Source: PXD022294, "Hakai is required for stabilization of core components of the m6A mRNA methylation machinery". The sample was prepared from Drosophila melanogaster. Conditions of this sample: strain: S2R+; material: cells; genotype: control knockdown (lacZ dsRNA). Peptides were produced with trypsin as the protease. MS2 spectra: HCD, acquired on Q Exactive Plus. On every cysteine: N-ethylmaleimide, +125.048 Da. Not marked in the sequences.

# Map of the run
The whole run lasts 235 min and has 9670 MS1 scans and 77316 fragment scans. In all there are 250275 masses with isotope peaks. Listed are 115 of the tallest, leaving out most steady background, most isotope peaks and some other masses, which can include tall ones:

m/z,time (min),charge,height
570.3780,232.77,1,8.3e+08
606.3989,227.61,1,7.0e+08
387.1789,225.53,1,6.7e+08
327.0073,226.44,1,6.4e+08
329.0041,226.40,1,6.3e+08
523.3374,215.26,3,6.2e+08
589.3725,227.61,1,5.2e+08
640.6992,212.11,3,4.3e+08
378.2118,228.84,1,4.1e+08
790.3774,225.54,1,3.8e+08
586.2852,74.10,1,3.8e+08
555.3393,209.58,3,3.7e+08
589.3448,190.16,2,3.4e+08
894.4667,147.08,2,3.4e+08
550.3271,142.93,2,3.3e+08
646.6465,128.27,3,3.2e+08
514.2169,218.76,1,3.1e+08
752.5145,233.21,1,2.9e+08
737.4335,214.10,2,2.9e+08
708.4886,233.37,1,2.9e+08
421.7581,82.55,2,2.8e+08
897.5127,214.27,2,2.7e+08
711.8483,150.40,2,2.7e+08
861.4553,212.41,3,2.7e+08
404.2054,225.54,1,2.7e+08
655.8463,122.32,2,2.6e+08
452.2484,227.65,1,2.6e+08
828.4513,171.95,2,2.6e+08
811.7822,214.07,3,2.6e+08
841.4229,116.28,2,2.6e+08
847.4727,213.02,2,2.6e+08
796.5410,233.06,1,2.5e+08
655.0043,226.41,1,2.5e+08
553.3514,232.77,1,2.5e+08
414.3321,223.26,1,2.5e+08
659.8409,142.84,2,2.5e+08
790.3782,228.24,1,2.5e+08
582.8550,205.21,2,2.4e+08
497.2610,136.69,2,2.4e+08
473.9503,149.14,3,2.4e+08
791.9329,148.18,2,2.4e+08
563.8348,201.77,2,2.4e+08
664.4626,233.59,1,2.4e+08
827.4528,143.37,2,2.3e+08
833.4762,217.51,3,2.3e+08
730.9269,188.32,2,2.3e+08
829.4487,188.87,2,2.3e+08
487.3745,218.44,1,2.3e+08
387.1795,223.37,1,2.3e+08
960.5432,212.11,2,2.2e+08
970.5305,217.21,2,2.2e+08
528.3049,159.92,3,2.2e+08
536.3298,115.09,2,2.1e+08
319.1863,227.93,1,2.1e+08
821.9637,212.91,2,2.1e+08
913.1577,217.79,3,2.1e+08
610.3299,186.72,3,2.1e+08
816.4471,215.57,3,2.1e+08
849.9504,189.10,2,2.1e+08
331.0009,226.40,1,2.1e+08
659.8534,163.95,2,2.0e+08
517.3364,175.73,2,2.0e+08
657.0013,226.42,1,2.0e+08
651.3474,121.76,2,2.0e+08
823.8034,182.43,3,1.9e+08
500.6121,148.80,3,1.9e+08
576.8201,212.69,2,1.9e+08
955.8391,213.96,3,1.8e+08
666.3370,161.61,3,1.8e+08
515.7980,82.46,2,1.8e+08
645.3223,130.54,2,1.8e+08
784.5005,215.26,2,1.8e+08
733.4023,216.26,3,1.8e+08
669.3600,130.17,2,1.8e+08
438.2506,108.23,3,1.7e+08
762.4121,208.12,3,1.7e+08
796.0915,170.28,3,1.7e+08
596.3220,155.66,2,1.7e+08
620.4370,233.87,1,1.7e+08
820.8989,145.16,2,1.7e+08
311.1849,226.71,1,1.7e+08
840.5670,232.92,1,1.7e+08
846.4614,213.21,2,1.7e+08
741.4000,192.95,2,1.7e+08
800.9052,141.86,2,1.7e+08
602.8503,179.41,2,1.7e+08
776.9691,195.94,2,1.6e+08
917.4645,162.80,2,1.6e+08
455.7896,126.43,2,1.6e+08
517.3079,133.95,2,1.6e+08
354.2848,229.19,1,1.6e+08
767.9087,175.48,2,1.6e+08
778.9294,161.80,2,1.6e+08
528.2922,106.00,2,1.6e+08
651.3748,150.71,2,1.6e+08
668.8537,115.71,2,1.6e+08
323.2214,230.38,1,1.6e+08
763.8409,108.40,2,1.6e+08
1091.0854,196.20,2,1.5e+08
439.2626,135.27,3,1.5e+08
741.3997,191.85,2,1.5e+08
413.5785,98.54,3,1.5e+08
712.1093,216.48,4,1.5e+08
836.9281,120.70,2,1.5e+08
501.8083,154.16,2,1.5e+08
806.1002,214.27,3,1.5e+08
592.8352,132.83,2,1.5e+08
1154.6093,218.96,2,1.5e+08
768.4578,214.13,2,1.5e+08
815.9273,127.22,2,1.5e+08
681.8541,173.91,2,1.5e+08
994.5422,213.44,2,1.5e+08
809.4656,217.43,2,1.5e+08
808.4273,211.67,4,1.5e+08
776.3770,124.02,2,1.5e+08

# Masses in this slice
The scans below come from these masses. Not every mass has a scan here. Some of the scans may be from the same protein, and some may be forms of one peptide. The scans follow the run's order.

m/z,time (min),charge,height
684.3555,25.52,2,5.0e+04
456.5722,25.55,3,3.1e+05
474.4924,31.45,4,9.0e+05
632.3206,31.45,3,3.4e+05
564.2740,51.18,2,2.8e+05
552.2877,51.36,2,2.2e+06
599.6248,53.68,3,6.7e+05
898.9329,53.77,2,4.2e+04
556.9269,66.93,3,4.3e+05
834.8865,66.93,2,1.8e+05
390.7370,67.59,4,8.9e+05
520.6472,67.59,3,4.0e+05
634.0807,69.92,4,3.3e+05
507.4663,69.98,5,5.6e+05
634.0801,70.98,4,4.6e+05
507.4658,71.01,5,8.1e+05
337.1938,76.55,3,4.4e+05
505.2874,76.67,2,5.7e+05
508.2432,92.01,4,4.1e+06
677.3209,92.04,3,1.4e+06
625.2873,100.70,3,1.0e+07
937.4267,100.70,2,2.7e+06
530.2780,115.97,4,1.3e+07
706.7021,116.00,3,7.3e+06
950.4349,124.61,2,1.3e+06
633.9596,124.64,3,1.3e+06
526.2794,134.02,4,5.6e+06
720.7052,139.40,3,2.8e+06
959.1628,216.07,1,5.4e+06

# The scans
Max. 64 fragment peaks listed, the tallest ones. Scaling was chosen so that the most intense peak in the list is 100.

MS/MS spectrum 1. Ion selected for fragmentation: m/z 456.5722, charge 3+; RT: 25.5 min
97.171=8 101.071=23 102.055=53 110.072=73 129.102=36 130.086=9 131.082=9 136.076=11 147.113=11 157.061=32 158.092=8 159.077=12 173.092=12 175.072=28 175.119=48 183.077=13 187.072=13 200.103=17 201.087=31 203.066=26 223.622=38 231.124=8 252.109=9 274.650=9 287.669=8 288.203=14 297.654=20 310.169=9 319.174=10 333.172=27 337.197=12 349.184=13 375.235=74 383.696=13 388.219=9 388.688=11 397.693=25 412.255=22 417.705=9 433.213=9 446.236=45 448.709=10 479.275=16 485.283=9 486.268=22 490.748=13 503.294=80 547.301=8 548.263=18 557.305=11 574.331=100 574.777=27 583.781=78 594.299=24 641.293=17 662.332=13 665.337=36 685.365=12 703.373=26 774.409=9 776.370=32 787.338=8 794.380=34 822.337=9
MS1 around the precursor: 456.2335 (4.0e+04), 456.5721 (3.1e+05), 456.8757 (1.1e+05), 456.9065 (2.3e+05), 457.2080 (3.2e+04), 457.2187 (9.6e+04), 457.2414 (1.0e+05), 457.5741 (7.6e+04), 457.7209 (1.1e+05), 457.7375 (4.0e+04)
Peaks accounted for: 175.12 y1+; 288.20 y2+; 375.24 y3+; 503.29 y4+; 574.33 y5+; 287.67 y5++; 703.37 y6+; 774.41 y7+; 337.20 b3+; 479.28 b5+; 594.30 b6+; 297.65 b6++; 665.34 b7+; 333.17 b7++; 794.38 b8+; 397.69 b8++; 433.21 b9++; 158.09 y1-NH3+; 485.28 y4-H2O+; 486.27 y4-NH3+; 557.31 y5-NH3+; 685.37 y6-H2O+; 776.37 b8-H2O+; 388.69 b8-H2O++; 159.08 internal AD-CO; 173.09 internal AE-CO; 183.08 internal AE-H2O; 187.07 internal AD; 200.10 internal AQ; 201.09 internal AE; 101.07 Imm-Q; 102.06 Imm-E; 110.07 Imm-H
Leading candidate: KHAAADAEAQSLR (almost certain, 99%)

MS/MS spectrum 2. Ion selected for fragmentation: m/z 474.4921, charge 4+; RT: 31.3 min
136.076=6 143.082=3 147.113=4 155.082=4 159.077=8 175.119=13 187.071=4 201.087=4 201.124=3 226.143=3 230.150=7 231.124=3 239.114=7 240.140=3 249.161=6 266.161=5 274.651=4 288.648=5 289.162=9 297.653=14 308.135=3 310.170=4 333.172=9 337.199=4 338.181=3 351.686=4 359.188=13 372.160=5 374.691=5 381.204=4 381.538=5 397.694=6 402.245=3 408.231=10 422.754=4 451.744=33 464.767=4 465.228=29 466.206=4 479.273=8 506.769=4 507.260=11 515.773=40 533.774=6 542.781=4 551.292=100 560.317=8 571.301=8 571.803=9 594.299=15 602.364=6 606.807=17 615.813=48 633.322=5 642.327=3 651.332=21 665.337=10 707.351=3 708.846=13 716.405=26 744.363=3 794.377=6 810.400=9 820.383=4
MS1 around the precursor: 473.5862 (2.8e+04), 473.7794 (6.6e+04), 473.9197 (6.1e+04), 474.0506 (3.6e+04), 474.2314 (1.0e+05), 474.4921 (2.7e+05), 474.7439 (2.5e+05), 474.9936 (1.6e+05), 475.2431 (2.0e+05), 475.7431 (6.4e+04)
Relative to scan 1, this peptide measures about 527.24 Da heavier. The peaks in common include scan 1's b5+, b6+, b6++, b7+, b7++, b8+, b8++ and y1+. Moved by the same mass, divided by the ion's charge: scan 1's y5++ to 551.29 (y9++ here).
Peaks accounted for: 175.12 y1+; 289.16 y2+; 351.69 y5++; 451.74 y7++; 515.77 y8++; 551.29 y9++; 615.81 y10++; 651.33 y11++; 708.85 y12++; 744.36 y13++; 266.16 b2+; 337.20 b3+; 408.23 b4+; 479.27 b5+; 240.14 b5++; 594.30 b6+; 297.65 b6++; 665.34 b7+; 333.17 b7++; 794.38 b8+; 397.69 b8++; 506.77 y8-H2O++; 507.26 y8-NH3++; 542.78 y9-NH3++; 606.81 y10-H2O++; 642.33 y11-H2O++; 288.65 b6-H2O++; 143.08 internal AA; 159.08 internal AD-CO; 187.07 internal AD; 201.09 internal AE; 201.12 internal SL
Leading candidate: KHAAADAEAQSLRQENR (almost certain, 99%)

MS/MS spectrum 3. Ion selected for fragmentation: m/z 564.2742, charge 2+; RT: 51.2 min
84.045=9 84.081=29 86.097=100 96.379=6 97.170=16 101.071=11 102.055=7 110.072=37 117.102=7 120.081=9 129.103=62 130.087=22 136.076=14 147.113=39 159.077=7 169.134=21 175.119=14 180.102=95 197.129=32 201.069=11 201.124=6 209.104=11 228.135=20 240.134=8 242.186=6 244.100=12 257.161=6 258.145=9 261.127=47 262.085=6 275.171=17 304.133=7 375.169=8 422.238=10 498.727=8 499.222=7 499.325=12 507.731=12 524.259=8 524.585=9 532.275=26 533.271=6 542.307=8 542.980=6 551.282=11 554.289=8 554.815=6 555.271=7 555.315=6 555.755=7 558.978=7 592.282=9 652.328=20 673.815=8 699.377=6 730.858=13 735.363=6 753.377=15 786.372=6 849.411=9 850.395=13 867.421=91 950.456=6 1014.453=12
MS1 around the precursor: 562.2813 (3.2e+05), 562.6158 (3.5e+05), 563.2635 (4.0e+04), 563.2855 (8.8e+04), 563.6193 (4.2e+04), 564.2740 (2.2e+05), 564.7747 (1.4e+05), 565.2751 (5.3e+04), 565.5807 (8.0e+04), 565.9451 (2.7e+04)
Peaks accounted for: 147.11 y1+; 275.17 y2+; 422.24 y3+; 551.28 y4+; 652.33 y5+; 753.38 y6+; 867.42 y7+; 1014.45 y8+; 507.73 y8++; 261.13 b2+; 375.17 b3+; 129.10 y1-H2O+; 130.09 y1-NH3+; 257.16 y2-H2O+; 258.15 y2-NH3+; 533.27 y4-H2O+; 735.36 y6-H2O+; 849.41 y7-H2O+; 850.40 y7-NH3+; 950.46 y8-CH4SO+; 498.73 y8-H2O++; 499.22 y8-NH3++; 197.13 b2-CH4SO+; 532.28 precursor-CH4SO++; 555.27 precursor-H2O++; 555.76 precursor-NH3++; 262.09 internal M[Oxidation]N; 84.05 Imm-E-H2O; 84.08 Imm-K-NH3; 86.10 Imm-L/I; 101.07 Imm-Q; 102.06 Imm-E; 120.08 Imm-F
Leading candidate: LM[Oxidation]NTTEFQK (almost certain, 99%)

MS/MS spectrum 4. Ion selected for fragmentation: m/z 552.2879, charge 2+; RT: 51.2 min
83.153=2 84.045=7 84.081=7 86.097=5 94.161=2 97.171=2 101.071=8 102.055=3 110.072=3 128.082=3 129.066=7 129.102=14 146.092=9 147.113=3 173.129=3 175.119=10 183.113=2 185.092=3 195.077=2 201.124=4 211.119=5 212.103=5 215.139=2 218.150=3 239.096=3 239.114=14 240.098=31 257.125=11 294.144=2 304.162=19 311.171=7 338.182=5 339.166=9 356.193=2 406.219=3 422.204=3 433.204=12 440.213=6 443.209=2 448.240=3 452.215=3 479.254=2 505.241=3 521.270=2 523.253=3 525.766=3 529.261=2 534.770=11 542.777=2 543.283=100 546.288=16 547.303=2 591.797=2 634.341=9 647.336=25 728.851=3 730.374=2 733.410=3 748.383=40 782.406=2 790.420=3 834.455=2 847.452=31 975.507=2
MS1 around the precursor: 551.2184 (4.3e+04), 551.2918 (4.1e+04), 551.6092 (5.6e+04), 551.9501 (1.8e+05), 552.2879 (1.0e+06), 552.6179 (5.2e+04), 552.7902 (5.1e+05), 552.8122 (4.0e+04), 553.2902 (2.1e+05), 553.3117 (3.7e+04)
Peaks accounted for: 175.12 y1+; 304.16 y2+; 433.20 y3+; 546.29 y4+; 647.34 y5+; 748.38 y6+; 847.45 y7+; 975.51 y8+; 257.13 b2+; 356.19 b3+; 529.26 y4-NH3+; 730.37 y6-H2O+; 479.25 y8-H2O++; 239.11 b2-H2O+; 240.10 b2-NH3+; 338.18 b3-H2O+; 339.17 b3-NH3+; 440.21 b4-NH3+; 782.41 b7-H2O+; 101.07 a1+; 543.28 precursor-H2O++; 173.13 internal VT-CO; 183.11 internal VT-H2O; 201.12 internal VT; 215.14 internal TL; 84.05 Imm-E-H2O; 86.10 Imm-L/I; 102.06 Imm-E
Leading candidate: QQVTTLEER (almost certain, 99%)

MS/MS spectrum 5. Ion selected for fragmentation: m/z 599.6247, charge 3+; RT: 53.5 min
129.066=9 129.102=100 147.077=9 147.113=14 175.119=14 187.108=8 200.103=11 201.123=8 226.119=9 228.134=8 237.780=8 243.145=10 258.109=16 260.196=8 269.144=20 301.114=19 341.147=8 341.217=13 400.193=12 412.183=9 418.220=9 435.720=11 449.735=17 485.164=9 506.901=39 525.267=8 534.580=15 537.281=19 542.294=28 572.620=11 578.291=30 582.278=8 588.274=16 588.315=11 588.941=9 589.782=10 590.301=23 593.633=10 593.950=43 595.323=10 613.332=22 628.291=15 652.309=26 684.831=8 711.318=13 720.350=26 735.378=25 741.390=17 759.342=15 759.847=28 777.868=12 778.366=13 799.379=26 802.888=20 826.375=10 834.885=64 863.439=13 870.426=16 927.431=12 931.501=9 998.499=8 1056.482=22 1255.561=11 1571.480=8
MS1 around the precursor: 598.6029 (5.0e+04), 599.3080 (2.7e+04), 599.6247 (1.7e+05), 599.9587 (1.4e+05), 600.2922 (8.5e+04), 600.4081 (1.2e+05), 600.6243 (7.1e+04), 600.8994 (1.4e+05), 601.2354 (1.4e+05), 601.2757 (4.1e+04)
Peaks accounted for: 147.11 y1+; 537.28 y4+; 269.14 y4++; 652.31 y5+; 799.38 y6+; 400.19 y6++; 927.43 y7+; 1056.48 y8+; 1255.56 y10+; 628.29 y10++; 684.83 y11++; 720.35 y12++; 777.87 y13++; 834.89 y14++; 243.15 b2+; 542.29 b5+; 613.33 b6+; 741.39 b7+; 870.43 b8+; 435.72 b8++; 998.50 b9+; 129.10 y1-H2O+; 588.32 y5-CH4SO+; 735.38 y6-CH4SO+; 863.44 y7-CH4SO+; 802.89 y14-CH4SO++; 826.38 y14-NH3++; 226.12 b2-NH3+; 341.15 b3-NH3+; 412.18 b4-NH3+; 525.27 b5-NH3+; 595.32 b6-H2O+; 578.29 precursor-CH4SO+++; 593.95 precursor-NH3+++; 200.10 internal AQ; 258.11 internal QE; 301.11 internal NDA; 778.37 y13++ isotope
Leading candidate: KNDALAQEQFDSM[Oxidation]RK (almost certain, 99%)

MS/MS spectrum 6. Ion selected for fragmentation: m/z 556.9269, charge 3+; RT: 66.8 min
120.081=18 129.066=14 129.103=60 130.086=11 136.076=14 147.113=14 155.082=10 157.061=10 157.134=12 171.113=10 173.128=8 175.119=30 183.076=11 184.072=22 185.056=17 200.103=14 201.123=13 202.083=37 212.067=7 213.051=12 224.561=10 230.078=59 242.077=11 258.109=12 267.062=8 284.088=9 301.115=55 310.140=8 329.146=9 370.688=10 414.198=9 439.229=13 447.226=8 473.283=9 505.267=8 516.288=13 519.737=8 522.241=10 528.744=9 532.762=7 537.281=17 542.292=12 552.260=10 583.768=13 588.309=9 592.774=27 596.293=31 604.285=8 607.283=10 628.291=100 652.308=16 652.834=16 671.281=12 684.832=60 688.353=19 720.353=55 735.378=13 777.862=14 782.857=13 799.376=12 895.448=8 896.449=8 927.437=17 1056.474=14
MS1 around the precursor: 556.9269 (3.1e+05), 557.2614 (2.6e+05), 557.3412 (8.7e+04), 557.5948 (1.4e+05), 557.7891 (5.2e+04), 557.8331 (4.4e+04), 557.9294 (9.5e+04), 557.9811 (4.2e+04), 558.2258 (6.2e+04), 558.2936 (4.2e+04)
Compared with scan 5, the neutral mass is about 128.09 Da lighter. The peaks in common include that scan's y5+, y6+, y7+, y8+, y10++, y11++, y12++ and y13++. Shifted by that mass: that scan's b5+ to 414.20 (b4+ here).
Peaks accounted for: 147.11 y1+; 537.28 y4+; 652.31 y5+; 799.38 y6+; 927.44 y7+; 1056.47 y8+; 528.74 y8++; 592.77 y9++; 628.29 y10++; 684.83 y11++; 720.35 y12++; 777.86 y13++; 230.08 b2+; 301.12 b3+; 414.20 b4+; 129.10 y1-H2O+; 130.09 y1-NH3+; 473.28 y4-CH4SO+; 588.31 y5-CH4SO+; 735.38 y6-CH4SO+; 519.74 y8-H2O++; 583.77 y9-H2O++; 596.29 y10-CH4SO++; 652.83 y11-CH4SO++; 688.35 y12-CH4SO++; 212.07 b2-H2O+; 213.05 b2-NH3+; 284.09 b3-NH3+; 202.08 a2+; 200.10 internal AQ; 258.11 internal QE; 329.15 internal AQE; 120.08 Imm-F
Leading candidate: NDALAQEQFDSM[Oxidation]RK (almost certain, 99%)

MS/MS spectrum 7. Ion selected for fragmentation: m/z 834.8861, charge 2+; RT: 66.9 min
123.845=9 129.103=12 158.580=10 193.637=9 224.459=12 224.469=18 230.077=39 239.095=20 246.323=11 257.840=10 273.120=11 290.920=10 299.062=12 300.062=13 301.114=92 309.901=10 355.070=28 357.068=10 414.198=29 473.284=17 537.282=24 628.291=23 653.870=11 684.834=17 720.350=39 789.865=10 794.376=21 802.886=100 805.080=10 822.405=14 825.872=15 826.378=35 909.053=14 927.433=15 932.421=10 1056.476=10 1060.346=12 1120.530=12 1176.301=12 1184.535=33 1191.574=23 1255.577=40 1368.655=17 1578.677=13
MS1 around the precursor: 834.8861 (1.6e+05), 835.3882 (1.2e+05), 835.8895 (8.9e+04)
Same neutral mass as scan 6, at another charge and at about the same time. The peaks in common include that scan's b3+, b4+, y4+, y7+, y8+, y10++, y11++ and y12++.
Peaks accounted for: 537.28 y4+; 927.43 y7+; 1056.48 y8+; 1184.54 y9+; 1255.58 y10+; 628.29 y10++; 1368.66 y11+; 684.83 y11++; 720.35 y12++; 230.08 b2+; 301.11 b3+; 414.20 b4+; 129.10 y1-H2O+; 473.28 y4-CH4SO+; 1120.53 y9-CH4SO+; 1191.57 y10-CH4SO+; 273.12 a3+; 802.89 precursor-CH4SO++; 825.87 precursor-H2O++; 826.38 precursor-NH3++
Leading candidate: NDALAQEQFDSM[Oxidation]RK (almost certain, 99%)

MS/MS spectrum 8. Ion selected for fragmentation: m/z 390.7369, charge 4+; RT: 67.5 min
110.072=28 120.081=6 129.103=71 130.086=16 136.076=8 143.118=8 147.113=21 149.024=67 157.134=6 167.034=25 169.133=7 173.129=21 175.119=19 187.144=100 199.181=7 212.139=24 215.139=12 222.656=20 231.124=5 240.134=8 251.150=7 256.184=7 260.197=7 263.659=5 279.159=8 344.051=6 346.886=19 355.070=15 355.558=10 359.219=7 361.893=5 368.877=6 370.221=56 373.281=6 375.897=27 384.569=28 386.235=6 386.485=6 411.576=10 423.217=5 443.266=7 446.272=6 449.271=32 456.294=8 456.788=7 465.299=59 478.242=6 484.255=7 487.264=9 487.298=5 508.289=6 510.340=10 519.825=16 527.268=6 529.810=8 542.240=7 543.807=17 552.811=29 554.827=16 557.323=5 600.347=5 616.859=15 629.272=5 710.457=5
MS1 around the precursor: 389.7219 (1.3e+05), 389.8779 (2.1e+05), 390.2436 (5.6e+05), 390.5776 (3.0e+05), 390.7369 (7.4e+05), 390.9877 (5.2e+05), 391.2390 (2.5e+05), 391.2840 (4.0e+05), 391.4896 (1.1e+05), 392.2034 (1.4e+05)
Peaks accounted for: 147.11 y1+; 260.20 y2+; 373.28 y3+; 187.14 y3++; 510.34 y4+; 710.46 y6+; 552.81 y9++; 368.88 y9+++; 616.86 y10++; 411.58 y10+++; 449.27 y11+++; 215.14 b2+; 129.10 y1-H2O+; 130.09 y1-NH3+; 543.81 y9-H2O++; 386.24 precursor-H2O++++; 508.29 internal IKHE; 110.07 Imm-H; 386.49 precursor-H2O++++ isotope
Leading candidate: TIIKHEQTVHLLK (almost certain, 99%)

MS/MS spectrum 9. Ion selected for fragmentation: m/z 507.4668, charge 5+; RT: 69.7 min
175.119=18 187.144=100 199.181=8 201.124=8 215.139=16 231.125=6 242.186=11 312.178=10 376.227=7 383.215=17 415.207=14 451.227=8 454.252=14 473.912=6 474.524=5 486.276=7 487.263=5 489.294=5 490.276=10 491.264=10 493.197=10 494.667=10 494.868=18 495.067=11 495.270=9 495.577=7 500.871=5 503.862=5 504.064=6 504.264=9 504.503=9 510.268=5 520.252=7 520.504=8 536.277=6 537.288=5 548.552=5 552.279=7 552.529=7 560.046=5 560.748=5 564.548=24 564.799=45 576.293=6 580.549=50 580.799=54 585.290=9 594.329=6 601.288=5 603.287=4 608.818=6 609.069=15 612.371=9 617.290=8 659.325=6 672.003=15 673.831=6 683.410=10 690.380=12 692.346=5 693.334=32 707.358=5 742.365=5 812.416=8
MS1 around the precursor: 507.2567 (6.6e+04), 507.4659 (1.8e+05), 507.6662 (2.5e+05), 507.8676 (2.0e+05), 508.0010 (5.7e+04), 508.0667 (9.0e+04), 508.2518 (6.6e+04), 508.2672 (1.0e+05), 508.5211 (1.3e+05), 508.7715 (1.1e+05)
Compared with scan 8, this peptide measures about 973.38 Da heavier. The peaks in common include that scan's b2+. Moved by the same mass, divided by the ion's charge: that scan's y3++ to 673.83 (y11++ here), y9+++ to 693.33 (y17+++ here).
Peaks accounted for: 175.12 y1+; 312.18 y2+; 383.22 y3+; 454.25 y4+; 601.29 y5+; 560.75 y9++; 617.29 y10++; 673.83 y11++; 742.37 y12++; 693.33 y17+++; 215.14 b2+; 594.33 b10++; 537.29 y5-CH4SO+; 585.29 y10-CH4SO++; 187.14 a2+; 494.67 precursor-CH4SO^5; 503.86 precursor-H2O^5; 504.06 precursor-NH3^5; 494.87 precursor-CH4SO^5 isotope; 495.07 precursor-CH4SO^5 2nd isotope; 495.27 precursor-CH4SO^5 3rd isotope; 504.26 precursor-NH3^5 isotope
Leading candidate: TIIKHEQTVHLLKDEM[Oxidation]M[Oxidation]AAHR (almost certain, 99%)

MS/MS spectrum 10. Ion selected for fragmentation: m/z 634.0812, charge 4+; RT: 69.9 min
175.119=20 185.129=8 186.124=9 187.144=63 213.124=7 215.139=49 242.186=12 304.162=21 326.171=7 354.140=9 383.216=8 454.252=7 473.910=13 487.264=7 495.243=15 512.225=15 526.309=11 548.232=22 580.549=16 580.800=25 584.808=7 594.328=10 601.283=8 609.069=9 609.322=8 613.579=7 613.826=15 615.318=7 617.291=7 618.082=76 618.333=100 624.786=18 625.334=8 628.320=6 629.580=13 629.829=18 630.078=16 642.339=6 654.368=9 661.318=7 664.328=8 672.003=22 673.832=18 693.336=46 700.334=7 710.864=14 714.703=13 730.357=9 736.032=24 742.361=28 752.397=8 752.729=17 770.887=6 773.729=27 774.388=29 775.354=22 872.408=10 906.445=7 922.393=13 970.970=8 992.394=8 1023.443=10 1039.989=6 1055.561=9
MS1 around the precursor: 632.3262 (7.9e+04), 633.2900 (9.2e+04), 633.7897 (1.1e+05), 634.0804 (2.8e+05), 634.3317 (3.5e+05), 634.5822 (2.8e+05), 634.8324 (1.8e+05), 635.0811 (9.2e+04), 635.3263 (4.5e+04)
Same neutral mass as scan 9, at another charge and at about the same time. Shared peaks include that scan's y1+, y3+, y4+, y5+, y10++, y11++, y12++ and y17+++.
Peaks accounted for: 175.12 y1+; 383.22 y3+; 454.25 y4+; 601.28 y5+; 992.39 y8+; 617.29 y10++; 673.83 y11++; 742.36 y12++; 495.24 y12+++; 906.45 y15++; 970.97 y16++; 693.34 y17+++; 736.03 y18+++; 773.73 y19+++; 580.55 y19++++; 215.14 b2+; 594.33 b10++; 187.14 a2+; 618.08 precursor-CH4SO++++; 629.58 precursor-H2O++++; 629.83 precursor-NH3++++; 580.80 y19++++ isotope; 618.33 precursor-CH4SO++++ isotope; 630.08 precursor-NH3++++ isotope
Leading candidate: TIIKHEQTVHLLKDEM[Oxidation]M[Oxidation]AAHR (almost certain, 99%)

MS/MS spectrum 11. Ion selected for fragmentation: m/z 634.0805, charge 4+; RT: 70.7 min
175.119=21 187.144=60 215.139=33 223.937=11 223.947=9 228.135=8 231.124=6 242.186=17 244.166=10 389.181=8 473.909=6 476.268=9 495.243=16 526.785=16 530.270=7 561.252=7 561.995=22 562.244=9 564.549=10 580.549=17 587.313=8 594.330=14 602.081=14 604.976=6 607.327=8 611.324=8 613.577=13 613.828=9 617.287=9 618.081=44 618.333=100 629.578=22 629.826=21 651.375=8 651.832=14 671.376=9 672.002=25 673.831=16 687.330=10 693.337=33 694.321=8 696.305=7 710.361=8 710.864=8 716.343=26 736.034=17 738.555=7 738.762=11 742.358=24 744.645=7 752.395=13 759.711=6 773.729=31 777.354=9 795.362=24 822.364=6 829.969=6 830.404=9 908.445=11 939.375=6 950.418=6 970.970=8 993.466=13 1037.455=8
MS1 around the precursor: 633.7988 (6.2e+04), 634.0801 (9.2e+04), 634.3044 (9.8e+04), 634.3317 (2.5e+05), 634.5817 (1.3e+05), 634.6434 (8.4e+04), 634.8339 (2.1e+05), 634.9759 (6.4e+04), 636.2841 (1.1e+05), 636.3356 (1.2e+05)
Same precursor as scan 10. Recurring here: scan 10's y11++, y12++, y12+++, y16++, y17+++, y18+++, y19+++ and y19++++.
Peaks accounted for: 175.12 y1+; 617.29 y10++; 673.83 y11++; 742.36 y12++; 495.24 y12+++; 970.97 y16++; 693.34 y17+++; 736.03 y18+++; 773.73 y19+++; 580.55 y19++++; 215.14 b2+; 476.27 b8++; 594.33 b10++; 710.36 y12-CH4SO++; 187.14 a2+; 618.08 precursor-CH4SO++++; 629.58 precursor-H2O++++; 629.83 precursor-NH3++++; 618.33 precursor-CH4SO++++ isotope; 710.86 y12-CH4SO++ isotope
Leading candidate: TIIKHEQTVHLLKDEM[Oxidation]M[Oxidation]AAHR (highly likely, 90%)

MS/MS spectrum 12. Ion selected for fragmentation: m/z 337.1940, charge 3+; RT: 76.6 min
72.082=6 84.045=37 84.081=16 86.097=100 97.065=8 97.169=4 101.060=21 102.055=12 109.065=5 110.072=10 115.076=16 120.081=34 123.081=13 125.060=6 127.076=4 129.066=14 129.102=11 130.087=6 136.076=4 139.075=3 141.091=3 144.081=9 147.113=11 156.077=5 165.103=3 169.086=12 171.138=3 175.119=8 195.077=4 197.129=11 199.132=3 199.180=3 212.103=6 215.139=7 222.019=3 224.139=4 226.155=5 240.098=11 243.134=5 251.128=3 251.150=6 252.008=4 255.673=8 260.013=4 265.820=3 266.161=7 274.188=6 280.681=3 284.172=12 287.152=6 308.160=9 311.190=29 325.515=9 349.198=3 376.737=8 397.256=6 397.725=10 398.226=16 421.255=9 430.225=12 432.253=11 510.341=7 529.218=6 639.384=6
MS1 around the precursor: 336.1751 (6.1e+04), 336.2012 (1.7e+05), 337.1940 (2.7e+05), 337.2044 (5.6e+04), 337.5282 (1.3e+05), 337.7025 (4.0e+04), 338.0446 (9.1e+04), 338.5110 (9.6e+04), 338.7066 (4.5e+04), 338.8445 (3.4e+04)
Peaks accounted for: 147.11 y1+; 284.17 y2+; 397.26 y3+; 199.13 y3++; 510.34 y4+; 255.67 y4++; 639.38 y5+; 376.74 y6++; 129.10 y1-H2O+; 130.09 y1-NH3+; 266.16 y2-H2O+; 311.19 y5-H2O++; 432.25 y7-NH3++; 240.10 b2-H2O+; 102.06 a1+; 84.05 Imm-E-H2O; 84.08 Imm-K-NH3; 86.10 Imm-L/I; 110.07 Imm-H
Leading candidate: EQIELLHK (almost certain, 99%)

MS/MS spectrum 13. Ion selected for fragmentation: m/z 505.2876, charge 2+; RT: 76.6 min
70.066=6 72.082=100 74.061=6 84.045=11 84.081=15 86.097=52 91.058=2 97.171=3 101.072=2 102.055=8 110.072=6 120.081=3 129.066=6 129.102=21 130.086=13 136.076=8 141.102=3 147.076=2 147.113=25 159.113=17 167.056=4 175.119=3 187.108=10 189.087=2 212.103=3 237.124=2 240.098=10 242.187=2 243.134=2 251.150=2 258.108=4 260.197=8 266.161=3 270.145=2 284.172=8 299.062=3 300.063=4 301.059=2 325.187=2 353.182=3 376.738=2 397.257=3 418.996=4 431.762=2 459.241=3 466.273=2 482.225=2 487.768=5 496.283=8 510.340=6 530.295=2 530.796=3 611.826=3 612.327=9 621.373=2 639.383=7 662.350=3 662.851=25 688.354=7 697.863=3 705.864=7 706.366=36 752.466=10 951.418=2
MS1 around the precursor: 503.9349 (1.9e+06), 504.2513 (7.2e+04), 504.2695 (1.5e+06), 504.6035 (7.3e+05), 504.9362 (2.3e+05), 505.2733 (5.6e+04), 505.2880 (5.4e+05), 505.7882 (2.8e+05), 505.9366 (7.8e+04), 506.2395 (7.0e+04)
Same neutral mass as scan 12, in a different charge state and at about the same time. Shared peaks include scan 12's y1+, y2+, y3+, y4+, y5+ and y6++.
Peaks accounted for: 147.11 y1+; 284.17 y2+; 397.26 y3+; 510.34 y4+; 639.38 y5+; 752.47 y6+; 376.74 y6++; 258.11 b2+; 129.10 y1-H2O+; 130.09 y1-NH3+; 266.16 y2-H2O+; 621.37 y5-H2O+; 431.76 y7-H2O++; 240.10 b2-H2O+; 353.18 b3-H2O+; 482.23 b4-H2O+; 102.06 a1+; 496.28 precursor-H2O++; 84.05 Imm-E-H2O; 84.08 Imm-K-NH3; 86.10 Imm-L/I; 101.07 Imm-Q; 110.07 Imm-H
Leading candidate: EQIELLHK (almost certain, 99%)

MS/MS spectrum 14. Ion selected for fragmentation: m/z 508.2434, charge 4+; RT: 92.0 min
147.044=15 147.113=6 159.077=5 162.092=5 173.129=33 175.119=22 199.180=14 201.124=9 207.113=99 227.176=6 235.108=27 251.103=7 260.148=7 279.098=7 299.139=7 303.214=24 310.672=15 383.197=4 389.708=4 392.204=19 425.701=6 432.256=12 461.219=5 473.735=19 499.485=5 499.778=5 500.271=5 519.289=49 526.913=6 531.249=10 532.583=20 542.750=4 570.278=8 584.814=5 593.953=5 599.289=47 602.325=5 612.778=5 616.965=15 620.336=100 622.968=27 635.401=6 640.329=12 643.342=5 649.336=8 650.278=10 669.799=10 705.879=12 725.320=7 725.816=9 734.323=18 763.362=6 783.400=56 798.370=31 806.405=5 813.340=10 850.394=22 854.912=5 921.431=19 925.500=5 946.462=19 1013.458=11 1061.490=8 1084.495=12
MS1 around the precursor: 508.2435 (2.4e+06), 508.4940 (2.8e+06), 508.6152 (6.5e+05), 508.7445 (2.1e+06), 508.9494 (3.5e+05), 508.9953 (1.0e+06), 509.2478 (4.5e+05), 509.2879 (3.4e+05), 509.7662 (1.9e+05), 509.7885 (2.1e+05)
Peaks accounted for: 175.12 y1+; 303.21 y2+; 432.26 y3+; 519.29 y4+; 260.15 y4++; 620.34 y5+; 310.67 y5++; 783.40 y6+; 392.20 y6++; 946.46 y7+; 473.74 y7++; 1061.49 y8+; 531.25 y8++; 612.78 y9++; 669.80 y10++; 734.32 y11++; 798.37 y12++; 532.58 y12+++; 854.91 y13++; 570.28 y13+++; 599.29 y14+++; 622.97 y15+++; 235.11 b2+; 806.41 b7+; 1084.50 b9+; 542.75 b9++; 602.33 y5-H2O+; 383.20 y6-H2O++; 725.32 y11-H2O++; 725.82 y11-NH3++; 207.11 a2+; 159.08 internal AS; 173.13 internal SL-CO; 201.12 internal SL; 251.10 internal YD-CO; 279.10 internal YD
Leading candidate: YASLKENYDYYTSEKR (almost certain, 99%)

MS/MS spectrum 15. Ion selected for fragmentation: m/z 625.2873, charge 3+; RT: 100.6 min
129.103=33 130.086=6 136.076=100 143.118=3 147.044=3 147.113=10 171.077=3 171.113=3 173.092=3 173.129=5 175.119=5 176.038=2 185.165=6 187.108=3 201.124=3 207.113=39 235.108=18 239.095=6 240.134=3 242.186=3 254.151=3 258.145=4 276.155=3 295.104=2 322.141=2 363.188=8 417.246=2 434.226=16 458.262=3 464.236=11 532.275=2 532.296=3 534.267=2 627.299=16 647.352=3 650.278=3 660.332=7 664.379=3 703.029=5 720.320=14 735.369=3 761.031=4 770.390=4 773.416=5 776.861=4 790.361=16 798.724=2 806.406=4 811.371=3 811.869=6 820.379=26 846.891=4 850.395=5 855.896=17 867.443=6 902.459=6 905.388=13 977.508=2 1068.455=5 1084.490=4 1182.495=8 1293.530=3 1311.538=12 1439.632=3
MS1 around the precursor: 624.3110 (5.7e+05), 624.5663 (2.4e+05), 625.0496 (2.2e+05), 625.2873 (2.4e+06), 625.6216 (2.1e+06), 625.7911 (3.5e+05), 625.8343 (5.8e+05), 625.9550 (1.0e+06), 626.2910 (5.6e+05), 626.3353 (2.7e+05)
Relative to scan 14, the neutral mass is about 156.10 Da lighter. The peaks in common include scan 14's b2+, b7+ and b9+. Shifted by that mass: scan 14's y2+ to 147.11 (y1+ here), y3+ to 276.16 (y2+ here), y4+ to 363.19 (y3+ here), y5+ to 464.24 (y4+ here), y6+ to 627.30 (y5+ here).
Peaks accounted for: 147.11 y1+; 276.16 y2+; 363.19 y3+; 464.24 y4+; 627.30 y5+; 790.36 y6+; 905.39 y7+; 1068.46 y8+; 1182.50 y9+; 1311.54 y10+; 1439.63 y11+; 720.32 y11++; 776.86 y12++; 820.38 y13++; 855.90 y14++; 235.11 b2+; 322.14 b3+; 806.41 b7+; 1084.49 b9+; 129.10 y1-H2O+; 130.09 y1-NH3+; 258.15 y2-H2O+; 173.09 y3-H2O++; 1293.53 y10-H2O+; 811.37 y13-H2O++; 811.87 y13-NH3++; 846.89 y14-H2O++; 207.11 a2+; 173.13 internal SL-CO; 201.12 internal SL; 242.19 internal LK; 458.26 internal SLKE; 136.08 Imm-Y
Leading candidate: YASLKENYDYYTSEK (almost certain, 99%)

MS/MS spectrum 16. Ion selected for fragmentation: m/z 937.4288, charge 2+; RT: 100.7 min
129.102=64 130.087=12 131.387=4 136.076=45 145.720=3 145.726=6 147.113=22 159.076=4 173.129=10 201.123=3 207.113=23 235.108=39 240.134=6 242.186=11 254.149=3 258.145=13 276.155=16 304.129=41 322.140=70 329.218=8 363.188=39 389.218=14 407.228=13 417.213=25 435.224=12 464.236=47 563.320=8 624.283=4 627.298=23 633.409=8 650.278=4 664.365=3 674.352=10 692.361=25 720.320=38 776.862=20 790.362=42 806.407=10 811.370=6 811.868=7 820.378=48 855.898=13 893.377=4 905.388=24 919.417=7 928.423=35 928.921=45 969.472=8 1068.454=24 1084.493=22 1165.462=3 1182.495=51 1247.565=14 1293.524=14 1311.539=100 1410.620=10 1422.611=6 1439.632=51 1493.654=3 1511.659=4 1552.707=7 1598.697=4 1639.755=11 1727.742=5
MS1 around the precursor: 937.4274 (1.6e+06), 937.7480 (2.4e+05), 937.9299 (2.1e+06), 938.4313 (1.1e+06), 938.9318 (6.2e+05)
Same neutral mass as scan 15, at another charge and at about the same time. The peaks in common include that scan's y8+, y9+, y10+, y11+, y11++, y12++, y13++ and y14++.
Peaks accounted for: 147.11 y1+; 276.16 y2+; 363.19 y3+; 464.24 y4+; 627.30 y5+; 790.36 y6+; 905.39 y7+; 1068.45 y8+; 1182.50 y9+; 1311.54 y10+; 1439.63 y11+; 720.32 y11++; 1552.71 y12+; 776.86 y12++; 1639.76 y13+; 820.38 y13++; 855.90 y14++; 235.11 b2+; 322.14 b3+; 435.22 b4+; 563.32 b5+; 692.36 b6+; 806.41 b7+; 969.47 b8+; 1084.49 b9+; 1247.57 b10+; 624.28 b10++; 1410.62 b11+; 1511.66 b12+; 1598.70 b13+; 1727.74 b14+; 129.10 y1-H2O+; 130.09 y1-NH3+; 258.15 y2-H2O+; 1165.46 y9-NH3+; 1293.52 y10-H2O+; 1422.61 y11-NH3+; 811.37 y13-H2O++; 811.87 y13-NH3++; 304.13 b3-H2O+; 417.21 b4-H2O+; 674.35 b6-H2O+; 1493.65 b12-H2O+; 207.11 a2+; 407.23 a4+; 664.37 a6+; 928.42 precursor-H2O++; 928.92 precursor-NH3++; 159.08 internal AS; 173.13 internal SL-CO; 201.12 internal SL; 242.19 internal LK; 329.22 internal SLK; 136.08 Imm-Y
Leading candidate: YASLKENYDYYTSEK (almost certain, 99%)

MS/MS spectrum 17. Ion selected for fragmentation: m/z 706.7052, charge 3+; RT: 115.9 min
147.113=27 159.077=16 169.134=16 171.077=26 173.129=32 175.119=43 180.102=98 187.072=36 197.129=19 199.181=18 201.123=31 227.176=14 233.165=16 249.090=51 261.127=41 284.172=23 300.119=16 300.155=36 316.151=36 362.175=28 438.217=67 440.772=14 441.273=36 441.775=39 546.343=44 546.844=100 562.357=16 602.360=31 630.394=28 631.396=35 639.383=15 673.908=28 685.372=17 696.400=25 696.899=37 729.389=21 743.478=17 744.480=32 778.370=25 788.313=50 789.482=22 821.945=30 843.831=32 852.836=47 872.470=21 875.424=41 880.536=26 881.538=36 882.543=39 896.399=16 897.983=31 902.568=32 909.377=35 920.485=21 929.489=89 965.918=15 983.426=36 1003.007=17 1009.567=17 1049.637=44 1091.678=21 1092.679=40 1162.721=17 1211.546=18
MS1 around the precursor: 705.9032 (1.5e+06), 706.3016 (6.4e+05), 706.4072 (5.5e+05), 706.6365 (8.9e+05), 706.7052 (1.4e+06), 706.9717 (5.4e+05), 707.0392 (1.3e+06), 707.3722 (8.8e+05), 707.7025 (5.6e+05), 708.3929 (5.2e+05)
Relative to scan 3, this peptide measures about 990.56 Da heavier. Recurring here: that scan's b2+ and y1+. Shifted by that mass, divided by the ion's charge: scan 3's y8++ to 1003.01 (y16++ here).
Peaks accounted for: 147.11 y1+; 284.17 y2+; 639.38 y5+; 1009.57 y8+; 821.95 y13++; 872.47 y14++; 929.49 y15++; 1003.01 y16++; 261.13 b2+; 920.49 y15-H2O++; 197.13 b2-CH4SO+; 685.37 precursor-CH4SO+++
Leading candidate: LM[Oxidation]NTTEFQKEQIELLHK (highly likely, 90%)

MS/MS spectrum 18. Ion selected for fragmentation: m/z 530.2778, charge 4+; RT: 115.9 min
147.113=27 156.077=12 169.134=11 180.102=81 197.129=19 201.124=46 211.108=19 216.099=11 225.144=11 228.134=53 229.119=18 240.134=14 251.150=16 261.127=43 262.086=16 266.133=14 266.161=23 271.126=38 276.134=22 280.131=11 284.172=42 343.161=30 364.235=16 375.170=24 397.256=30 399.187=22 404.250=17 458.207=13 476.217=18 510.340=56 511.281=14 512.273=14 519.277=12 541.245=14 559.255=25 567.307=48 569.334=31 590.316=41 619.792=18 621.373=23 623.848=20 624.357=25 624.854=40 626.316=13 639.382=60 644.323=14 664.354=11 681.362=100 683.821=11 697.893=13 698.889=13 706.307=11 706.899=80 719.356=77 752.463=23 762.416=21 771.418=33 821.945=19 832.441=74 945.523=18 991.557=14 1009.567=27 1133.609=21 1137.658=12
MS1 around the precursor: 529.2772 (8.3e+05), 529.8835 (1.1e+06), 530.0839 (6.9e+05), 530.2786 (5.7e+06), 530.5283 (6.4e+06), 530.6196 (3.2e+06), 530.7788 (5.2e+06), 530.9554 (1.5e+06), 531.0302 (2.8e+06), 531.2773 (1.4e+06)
Same neutral mass as scan 17, in a different charge state and at about the same time. Recurring here: that scan's b2+, y1+, y2+, y5+, y8+ and y13++.
Peaks accounted for: 147.11 y1+; 284.17 y2+; 397.26 y3+; 510.34 y4+; 639.38 y5+; 752.46 y6+; 1009.57 y8+; 1137.66 y9+; 569.33 y9++; 706.90 y11++; 771.42 y12++; 821.95 y13++; 261.13 b2+; 375.17 b3+; 476.22 b4+; 706.31 b6+; 619.79 b10++; 683.82 b11++; 266.16 y2-H2O+; 621.37 y5-H2O+; 991.56 y8-H2O+; 624.36 y10-H2O++; 624.85 y10-NH3++; 697.89 y11-H2O++; 762.42 y12-H2O++; 197.13 b2-CH4SO+; 458.21 b4-H2O+; 559.26 b5-H2O+; 216.10 internal NT; 251.15 internal LH; 262.09 internal M[Oxidation]N; 276.13 internal FQ; 364.24 internal LLH
Leading candidate: LM[Oxidation]NTTEFQKEQIELLHK (almost certain, 99%)

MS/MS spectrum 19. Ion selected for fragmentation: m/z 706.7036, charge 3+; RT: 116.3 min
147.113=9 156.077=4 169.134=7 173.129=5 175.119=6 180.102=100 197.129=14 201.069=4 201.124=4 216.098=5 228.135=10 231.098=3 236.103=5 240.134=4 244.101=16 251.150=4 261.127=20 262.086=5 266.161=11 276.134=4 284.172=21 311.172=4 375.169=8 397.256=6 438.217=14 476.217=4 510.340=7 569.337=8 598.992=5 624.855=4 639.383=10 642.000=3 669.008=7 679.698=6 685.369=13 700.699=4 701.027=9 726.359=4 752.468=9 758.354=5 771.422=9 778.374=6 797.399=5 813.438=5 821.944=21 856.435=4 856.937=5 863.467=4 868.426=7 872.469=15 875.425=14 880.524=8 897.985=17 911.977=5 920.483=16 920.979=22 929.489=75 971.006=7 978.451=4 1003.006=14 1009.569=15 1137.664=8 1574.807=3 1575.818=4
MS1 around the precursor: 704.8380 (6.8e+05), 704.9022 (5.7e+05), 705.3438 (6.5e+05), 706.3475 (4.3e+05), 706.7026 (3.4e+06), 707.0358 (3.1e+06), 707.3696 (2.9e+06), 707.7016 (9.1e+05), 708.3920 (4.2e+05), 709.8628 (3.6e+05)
The same precursor as scan 17 and at about the same time. Recurring here: that scan's y1+, y2+, y5+, y8+, y13++, y14++, y15++ and y16++.
Peaks accounted for: 147.11 y1+; 284.17 y2+; 397.26 y3+; 510.34 y4+; 639.38 y5+; 752.47 y6+; 880.52 y7+; 1009.57 y8+; 1137.66 y9+; 569.34 y9++; 771.42 y12++; 821.94 y13++; 872.47 y14++; 929.49 y15++; 1003.01 y16++; 669.01 y16+++; 261.13 b2+; 375.17 b3+; 476.22 b4+; 266.16 y2-H2O+; 624.86 y10-NH3++; 813.44 y13-NH3++; 863.47 y14-H2O++; 920.48 y15-H2O++; 920.98 y15-NH3++; 971.01 y16-CH4SO++; 197.13 b2-CH4SO+; 311.17 b3-CH4SO+; 685.37 precursor-CH4SO+++; 700.70 precursor-H2O+++; 701.03 precursor-NH3+++; 216.10 internal NT; 231.10 internal TE; 251.15 internal LH; 262.09 internal M[Oxidation]N; 276.13 internal FQ
Leading candidate: LM[Oxidation]NTTEFQKEQIELLHK (almost certain, 99%)

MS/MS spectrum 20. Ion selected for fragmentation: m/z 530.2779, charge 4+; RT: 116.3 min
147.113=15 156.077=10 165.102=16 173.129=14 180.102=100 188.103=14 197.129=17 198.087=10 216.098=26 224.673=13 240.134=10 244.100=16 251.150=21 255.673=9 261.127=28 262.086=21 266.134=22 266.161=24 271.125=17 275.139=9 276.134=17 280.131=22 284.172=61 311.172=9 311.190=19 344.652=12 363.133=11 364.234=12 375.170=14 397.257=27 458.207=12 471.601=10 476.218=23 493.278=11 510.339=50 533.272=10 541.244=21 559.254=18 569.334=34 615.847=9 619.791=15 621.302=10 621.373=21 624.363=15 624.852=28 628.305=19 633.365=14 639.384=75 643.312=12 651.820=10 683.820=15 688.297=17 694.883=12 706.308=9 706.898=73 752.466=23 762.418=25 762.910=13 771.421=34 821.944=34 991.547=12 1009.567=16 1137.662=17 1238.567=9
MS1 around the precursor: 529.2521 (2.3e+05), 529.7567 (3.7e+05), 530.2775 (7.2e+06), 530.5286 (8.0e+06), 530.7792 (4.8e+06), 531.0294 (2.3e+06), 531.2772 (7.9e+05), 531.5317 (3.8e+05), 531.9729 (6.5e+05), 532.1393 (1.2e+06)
The same precursor as scan 18 and at about the same time. Shared peaks include scan 18's y5+, y6+, y8+, y9+, y9++, y11++, y12++ and y13++.
Peaks accounted for: 147.11 y1+; 284.17 y2+; 397.26 y3+; 510.34 y4+; 255.67 y4++; 639.38 y5+; 752.47 y6+; 1009.57 y8+; 1137.66 y9+; 569.33 y9++; 633.37 y10++; 706.90 y11++; 471.60 y11+++; 771.42 y12++; 821.94 y13++; 261.13 b2+; 375.17 b3+; 476.22 b4+; 706.31 b6+; 1238.57 b10+; 619.79 b10++; 683.82 b11++; 266.16 y2-H2O+; 621.37 y5-H2O+; 311.19 y5-H2O++; 624.36 y10-H2O++; 624.85 y10-NH3++; 762.42 y12-H2O++; 762.91 y12-NH3++; 197.13 b2-CH4SO+; 311.17 b3-CH4SO+; 458.21 b4-H2O+; 559.25 b5-H2O+; 688.30 b6-H2O+; 188.10 internal NT-CO; 198.09 internal NT-H2O; 216.10 internal NT; 251.15 internal LH; 262.09 internal M[Oxidation]N; 276.13 internal FQ; 363.13 internal M[Oxidation]NT; 364.23 internal LLH; 493.28 internal ELLH; 533.27 internal EFQK
Leading candidate: LM[Oxidation]NTTEFQKEQIELLHK (almost certain, 99%)

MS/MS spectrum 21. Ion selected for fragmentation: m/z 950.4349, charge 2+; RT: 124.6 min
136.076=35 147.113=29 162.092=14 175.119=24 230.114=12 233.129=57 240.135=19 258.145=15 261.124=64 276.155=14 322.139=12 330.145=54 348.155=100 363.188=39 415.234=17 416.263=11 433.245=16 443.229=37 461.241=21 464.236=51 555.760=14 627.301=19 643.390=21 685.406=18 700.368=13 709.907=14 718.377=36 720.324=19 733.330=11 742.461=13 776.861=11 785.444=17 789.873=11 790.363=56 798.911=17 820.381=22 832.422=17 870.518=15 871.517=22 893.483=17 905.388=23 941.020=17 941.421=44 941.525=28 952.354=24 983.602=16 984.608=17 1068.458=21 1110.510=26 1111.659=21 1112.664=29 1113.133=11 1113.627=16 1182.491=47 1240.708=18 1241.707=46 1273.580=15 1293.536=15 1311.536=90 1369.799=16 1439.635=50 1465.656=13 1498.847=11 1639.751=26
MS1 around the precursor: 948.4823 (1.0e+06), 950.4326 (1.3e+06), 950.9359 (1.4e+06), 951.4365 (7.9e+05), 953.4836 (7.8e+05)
Compared with scan 16, this peptide measures about 26.01 Da heavier. Shared peaks include that scan's y8+, y9+, y10+, y11+, y11++, y12++, y13+ and y13++. Moved by the same mass: that scan's b2+ to 261.12, b3+ to 348.16, b4+ to 461.24, b6+ to 718.38, b7+ to 832.42.
Peaks accounted for: 147.11 y1+; 276.16 y2+; 363.19 y3+; 464.24 y4+; 627.30 y5+; 790.36 y6+; 905.39 y7+; 1068.46 y8+; 1182.49 y9+; 1311.54 y10+; 1439.64 y11+; 720.32 y11++; 776.86 y12++; 1639.75 y13+; 820.38 y13++; 261.12 b2+; 348.16 b3+; 461.24 b4+; 718.38 b6+; 832.42 b7+; 1110.51 b9+; 555.76 b9++; 1273.58 b10+; 258.15 y2-H2O+; 1293.54 y10-H2O+; 330.15 b3-H2O+; 443.23 b4-H2O+; 700.37 b6-H2O+; 162.09 a1+; 233.13 a2+; 433.25 a4+; 941.42 precursor-H2O++; 136.08 Imm-Y
Leading candidate: [Delta:H(2)C(2)]-YASLKENYDYYTSEK (highly likely, 90%)

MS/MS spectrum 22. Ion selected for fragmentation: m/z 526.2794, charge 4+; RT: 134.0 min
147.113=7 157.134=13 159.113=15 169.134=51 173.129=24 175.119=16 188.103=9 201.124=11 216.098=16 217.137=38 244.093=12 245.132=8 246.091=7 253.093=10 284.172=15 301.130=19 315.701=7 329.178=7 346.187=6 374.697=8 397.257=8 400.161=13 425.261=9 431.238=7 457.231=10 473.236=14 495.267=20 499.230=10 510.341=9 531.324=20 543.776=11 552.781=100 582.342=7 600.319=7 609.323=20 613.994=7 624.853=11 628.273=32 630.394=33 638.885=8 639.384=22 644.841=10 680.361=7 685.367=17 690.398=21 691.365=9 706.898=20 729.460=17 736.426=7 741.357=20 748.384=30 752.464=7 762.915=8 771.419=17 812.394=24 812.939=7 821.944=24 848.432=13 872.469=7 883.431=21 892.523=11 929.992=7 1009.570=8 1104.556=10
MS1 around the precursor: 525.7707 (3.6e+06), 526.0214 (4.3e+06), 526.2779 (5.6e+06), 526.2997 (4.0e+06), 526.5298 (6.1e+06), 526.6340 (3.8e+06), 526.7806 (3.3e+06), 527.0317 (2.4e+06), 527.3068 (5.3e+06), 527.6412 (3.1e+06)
Against scan 18, the neutral mass is about 15.99 Da lighter. Recurring here: scan 18's y3+, y4+, y5+, y6+, y8+, y11++, y12++ and y13++. Moved by the same mass: that scan's b2+ to 245.13.
Peaks accounted for: 147.11 y1+; 284.17 y2+; 397.26 y3+; 510.34 y4+; 639.38 y5+; 752.46 y6+; 1009.57 y8+; 706.90 y11++; 771.42 y12++; 821.94 y13++; 872.47 y14++; 245.13 b2+; 624.85 y10-NH3++; 762.92 y12-NH3++; 812.94 y13-H2O++; 217.14 a2+
Leading candidate: LMNTTEFQKEQIELLHK (almost certain, 99%)

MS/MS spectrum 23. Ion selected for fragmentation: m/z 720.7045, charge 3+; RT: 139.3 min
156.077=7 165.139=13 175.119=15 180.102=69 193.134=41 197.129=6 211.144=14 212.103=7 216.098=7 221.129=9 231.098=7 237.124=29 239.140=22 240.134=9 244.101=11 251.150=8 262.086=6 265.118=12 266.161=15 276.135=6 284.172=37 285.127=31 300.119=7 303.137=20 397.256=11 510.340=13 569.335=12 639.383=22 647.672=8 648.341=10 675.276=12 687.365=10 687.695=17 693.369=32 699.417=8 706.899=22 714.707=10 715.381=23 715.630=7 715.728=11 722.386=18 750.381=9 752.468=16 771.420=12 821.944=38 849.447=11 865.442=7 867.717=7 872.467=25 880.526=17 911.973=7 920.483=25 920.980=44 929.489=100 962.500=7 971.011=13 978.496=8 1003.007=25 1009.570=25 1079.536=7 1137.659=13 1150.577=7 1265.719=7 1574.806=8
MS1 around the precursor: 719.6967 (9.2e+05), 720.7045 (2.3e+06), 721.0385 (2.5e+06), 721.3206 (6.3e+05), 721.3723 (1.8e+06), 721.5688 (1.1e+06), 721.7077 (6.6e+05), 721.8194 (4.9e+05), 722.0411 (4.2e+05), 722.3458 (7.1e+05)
Compared with scan 17, the neutral mass is about 42.00 Da heavier. Recurring here: that scan's y2+, y5+, y8+, y13++, y14++, y15++ and y16++.
Peaks accounted for: 284.17 y2+; 397.26 y3+; 510.34 y4+; 639.38 y5+; 752.47 y6+; 880.53 y7+; 1009.57 y8+; 1137.66 y9+; 569.34 y9++; 1265.72 y10+; 706.90 y11++; 771.42 y12++; 821.94 y13++; 872.47 y14++; 929.49 y15++; 1003.01 y16++; 303.14 b2+; 266.16 y2-H2O+; 920.48 y15-H2O++; 920.98 y15-NH3++; 971.01 y16-CH4SO++; 239.14 b2-CH4SO+; 285.13 b2-H2O+; 714.71 precursor-H2O+++; 216.10 internal NT; 231.10 internal TE; 251.15 internal LH; 262.09 internal M[Oxidation]N; 276.14 internal FQ
Leading candidate: [Acetyl]-LM[Oxidation]NTTEFQKEQIELLHK (highly likely, 85%) or another sequence or form (less likely, 15%)

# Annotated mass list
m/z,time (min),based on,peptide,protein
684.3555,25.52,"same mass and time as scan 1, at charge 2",KHAAADAEAQSLR,Mgtor
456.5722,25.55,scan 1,KHAAADAEAQSLR,Mgtor
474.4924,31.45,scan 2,KHAAADAEAQSLRQENR,Mgtor
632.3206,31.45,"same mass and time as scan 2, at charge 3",KHAAADAEAQSLRQENR,Mgtor
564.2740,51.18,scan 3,LM[Oxidation]NTTEFQK,Mgtor
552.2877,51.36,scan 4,QQVTTLEER,Mgtor
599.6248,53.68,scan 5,KNDALAQEQFDSM[Oxidation]RK,Mgtor
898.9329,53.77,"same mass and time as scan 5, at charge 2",KNDALAQEQFDSM[Oxidation]RK,Mgtor
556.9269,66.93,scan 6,NDALAQEQFDSM[Oxidation]RK,Mgtor
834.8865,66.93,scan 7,NDALAQEQFDSM[Oxidation]RK,Mgtor
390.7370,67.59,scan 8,TIIKHEQTVHLLK,Mgtor
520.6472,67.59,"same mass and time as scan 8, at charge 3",TIIKHEQTVHLLK,Mgtor
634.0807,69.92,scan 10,TIIKHEQTVHLLKDEM[Oxidation]M[Oxidation]AAHR,Mgtor
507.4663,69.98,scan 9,TIIKHEQTVHLLKDEM[Oxidation]M[Oxidation]AAHR,Mgtor
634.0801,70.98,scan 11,TIIKHEQTVHLLKDEM[Oxidation]M[Oxidation]AAHR,Mgtor
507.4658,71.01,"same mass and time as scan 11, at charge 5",TIIKHEQTVHLLKDEM[Oxidation]M[Oxidation]AAHR,Mgtor
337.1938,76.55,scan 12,EQIELLHK,Mgtor
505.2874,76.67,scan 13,EQIELLHK,Mgtor
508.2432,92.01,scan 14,YASLKENYDYYTSEKR,Mgtor
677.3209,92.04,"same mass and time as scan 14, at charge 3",YASLKENYDYYTSEKR,Mgtor
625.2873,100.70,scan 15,YASLKENYDYYTSEK,Mgtor
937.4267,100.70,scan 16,YASLKENYDYYTSEK,Mgtor
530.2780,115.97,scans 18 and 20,LM[Oxidation]NTTEFQKEQIELLHK,Mgtor
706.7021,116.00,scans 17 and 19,LM[Oxidation]NTTEFQKEQIELLHK,Mgtor
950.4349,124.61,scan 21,[Delta:H(2)C(2)]-YASLKENYDYYTSEK,Mgtor
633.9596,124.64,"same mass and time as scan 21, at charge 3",[Delta:H(2)C(2)]-YASLKENYDYYTSEK,Mgtor
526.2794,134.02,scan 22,LMNTTEFQKEQIELLHK,Mgtor
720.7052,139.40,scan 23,[Acetyl]-LM[Oxidation]NTTEFQKEQIELLHK,Mgtor
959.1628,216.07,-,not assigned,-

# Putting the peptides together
- Scans 1, 2, 3, 4, 5, 6, 7, 8, 9, 10, 11, 12, 13, 14, 15, 16, 17, 18, 19, 20, 21, 22 and 23: 12 peptides of Nucleoprotein TPR (Mgtor, A1Z8P9). These scans cover residues 670-700, 712-728, 735-743 and 750-787 of its 2346 residues.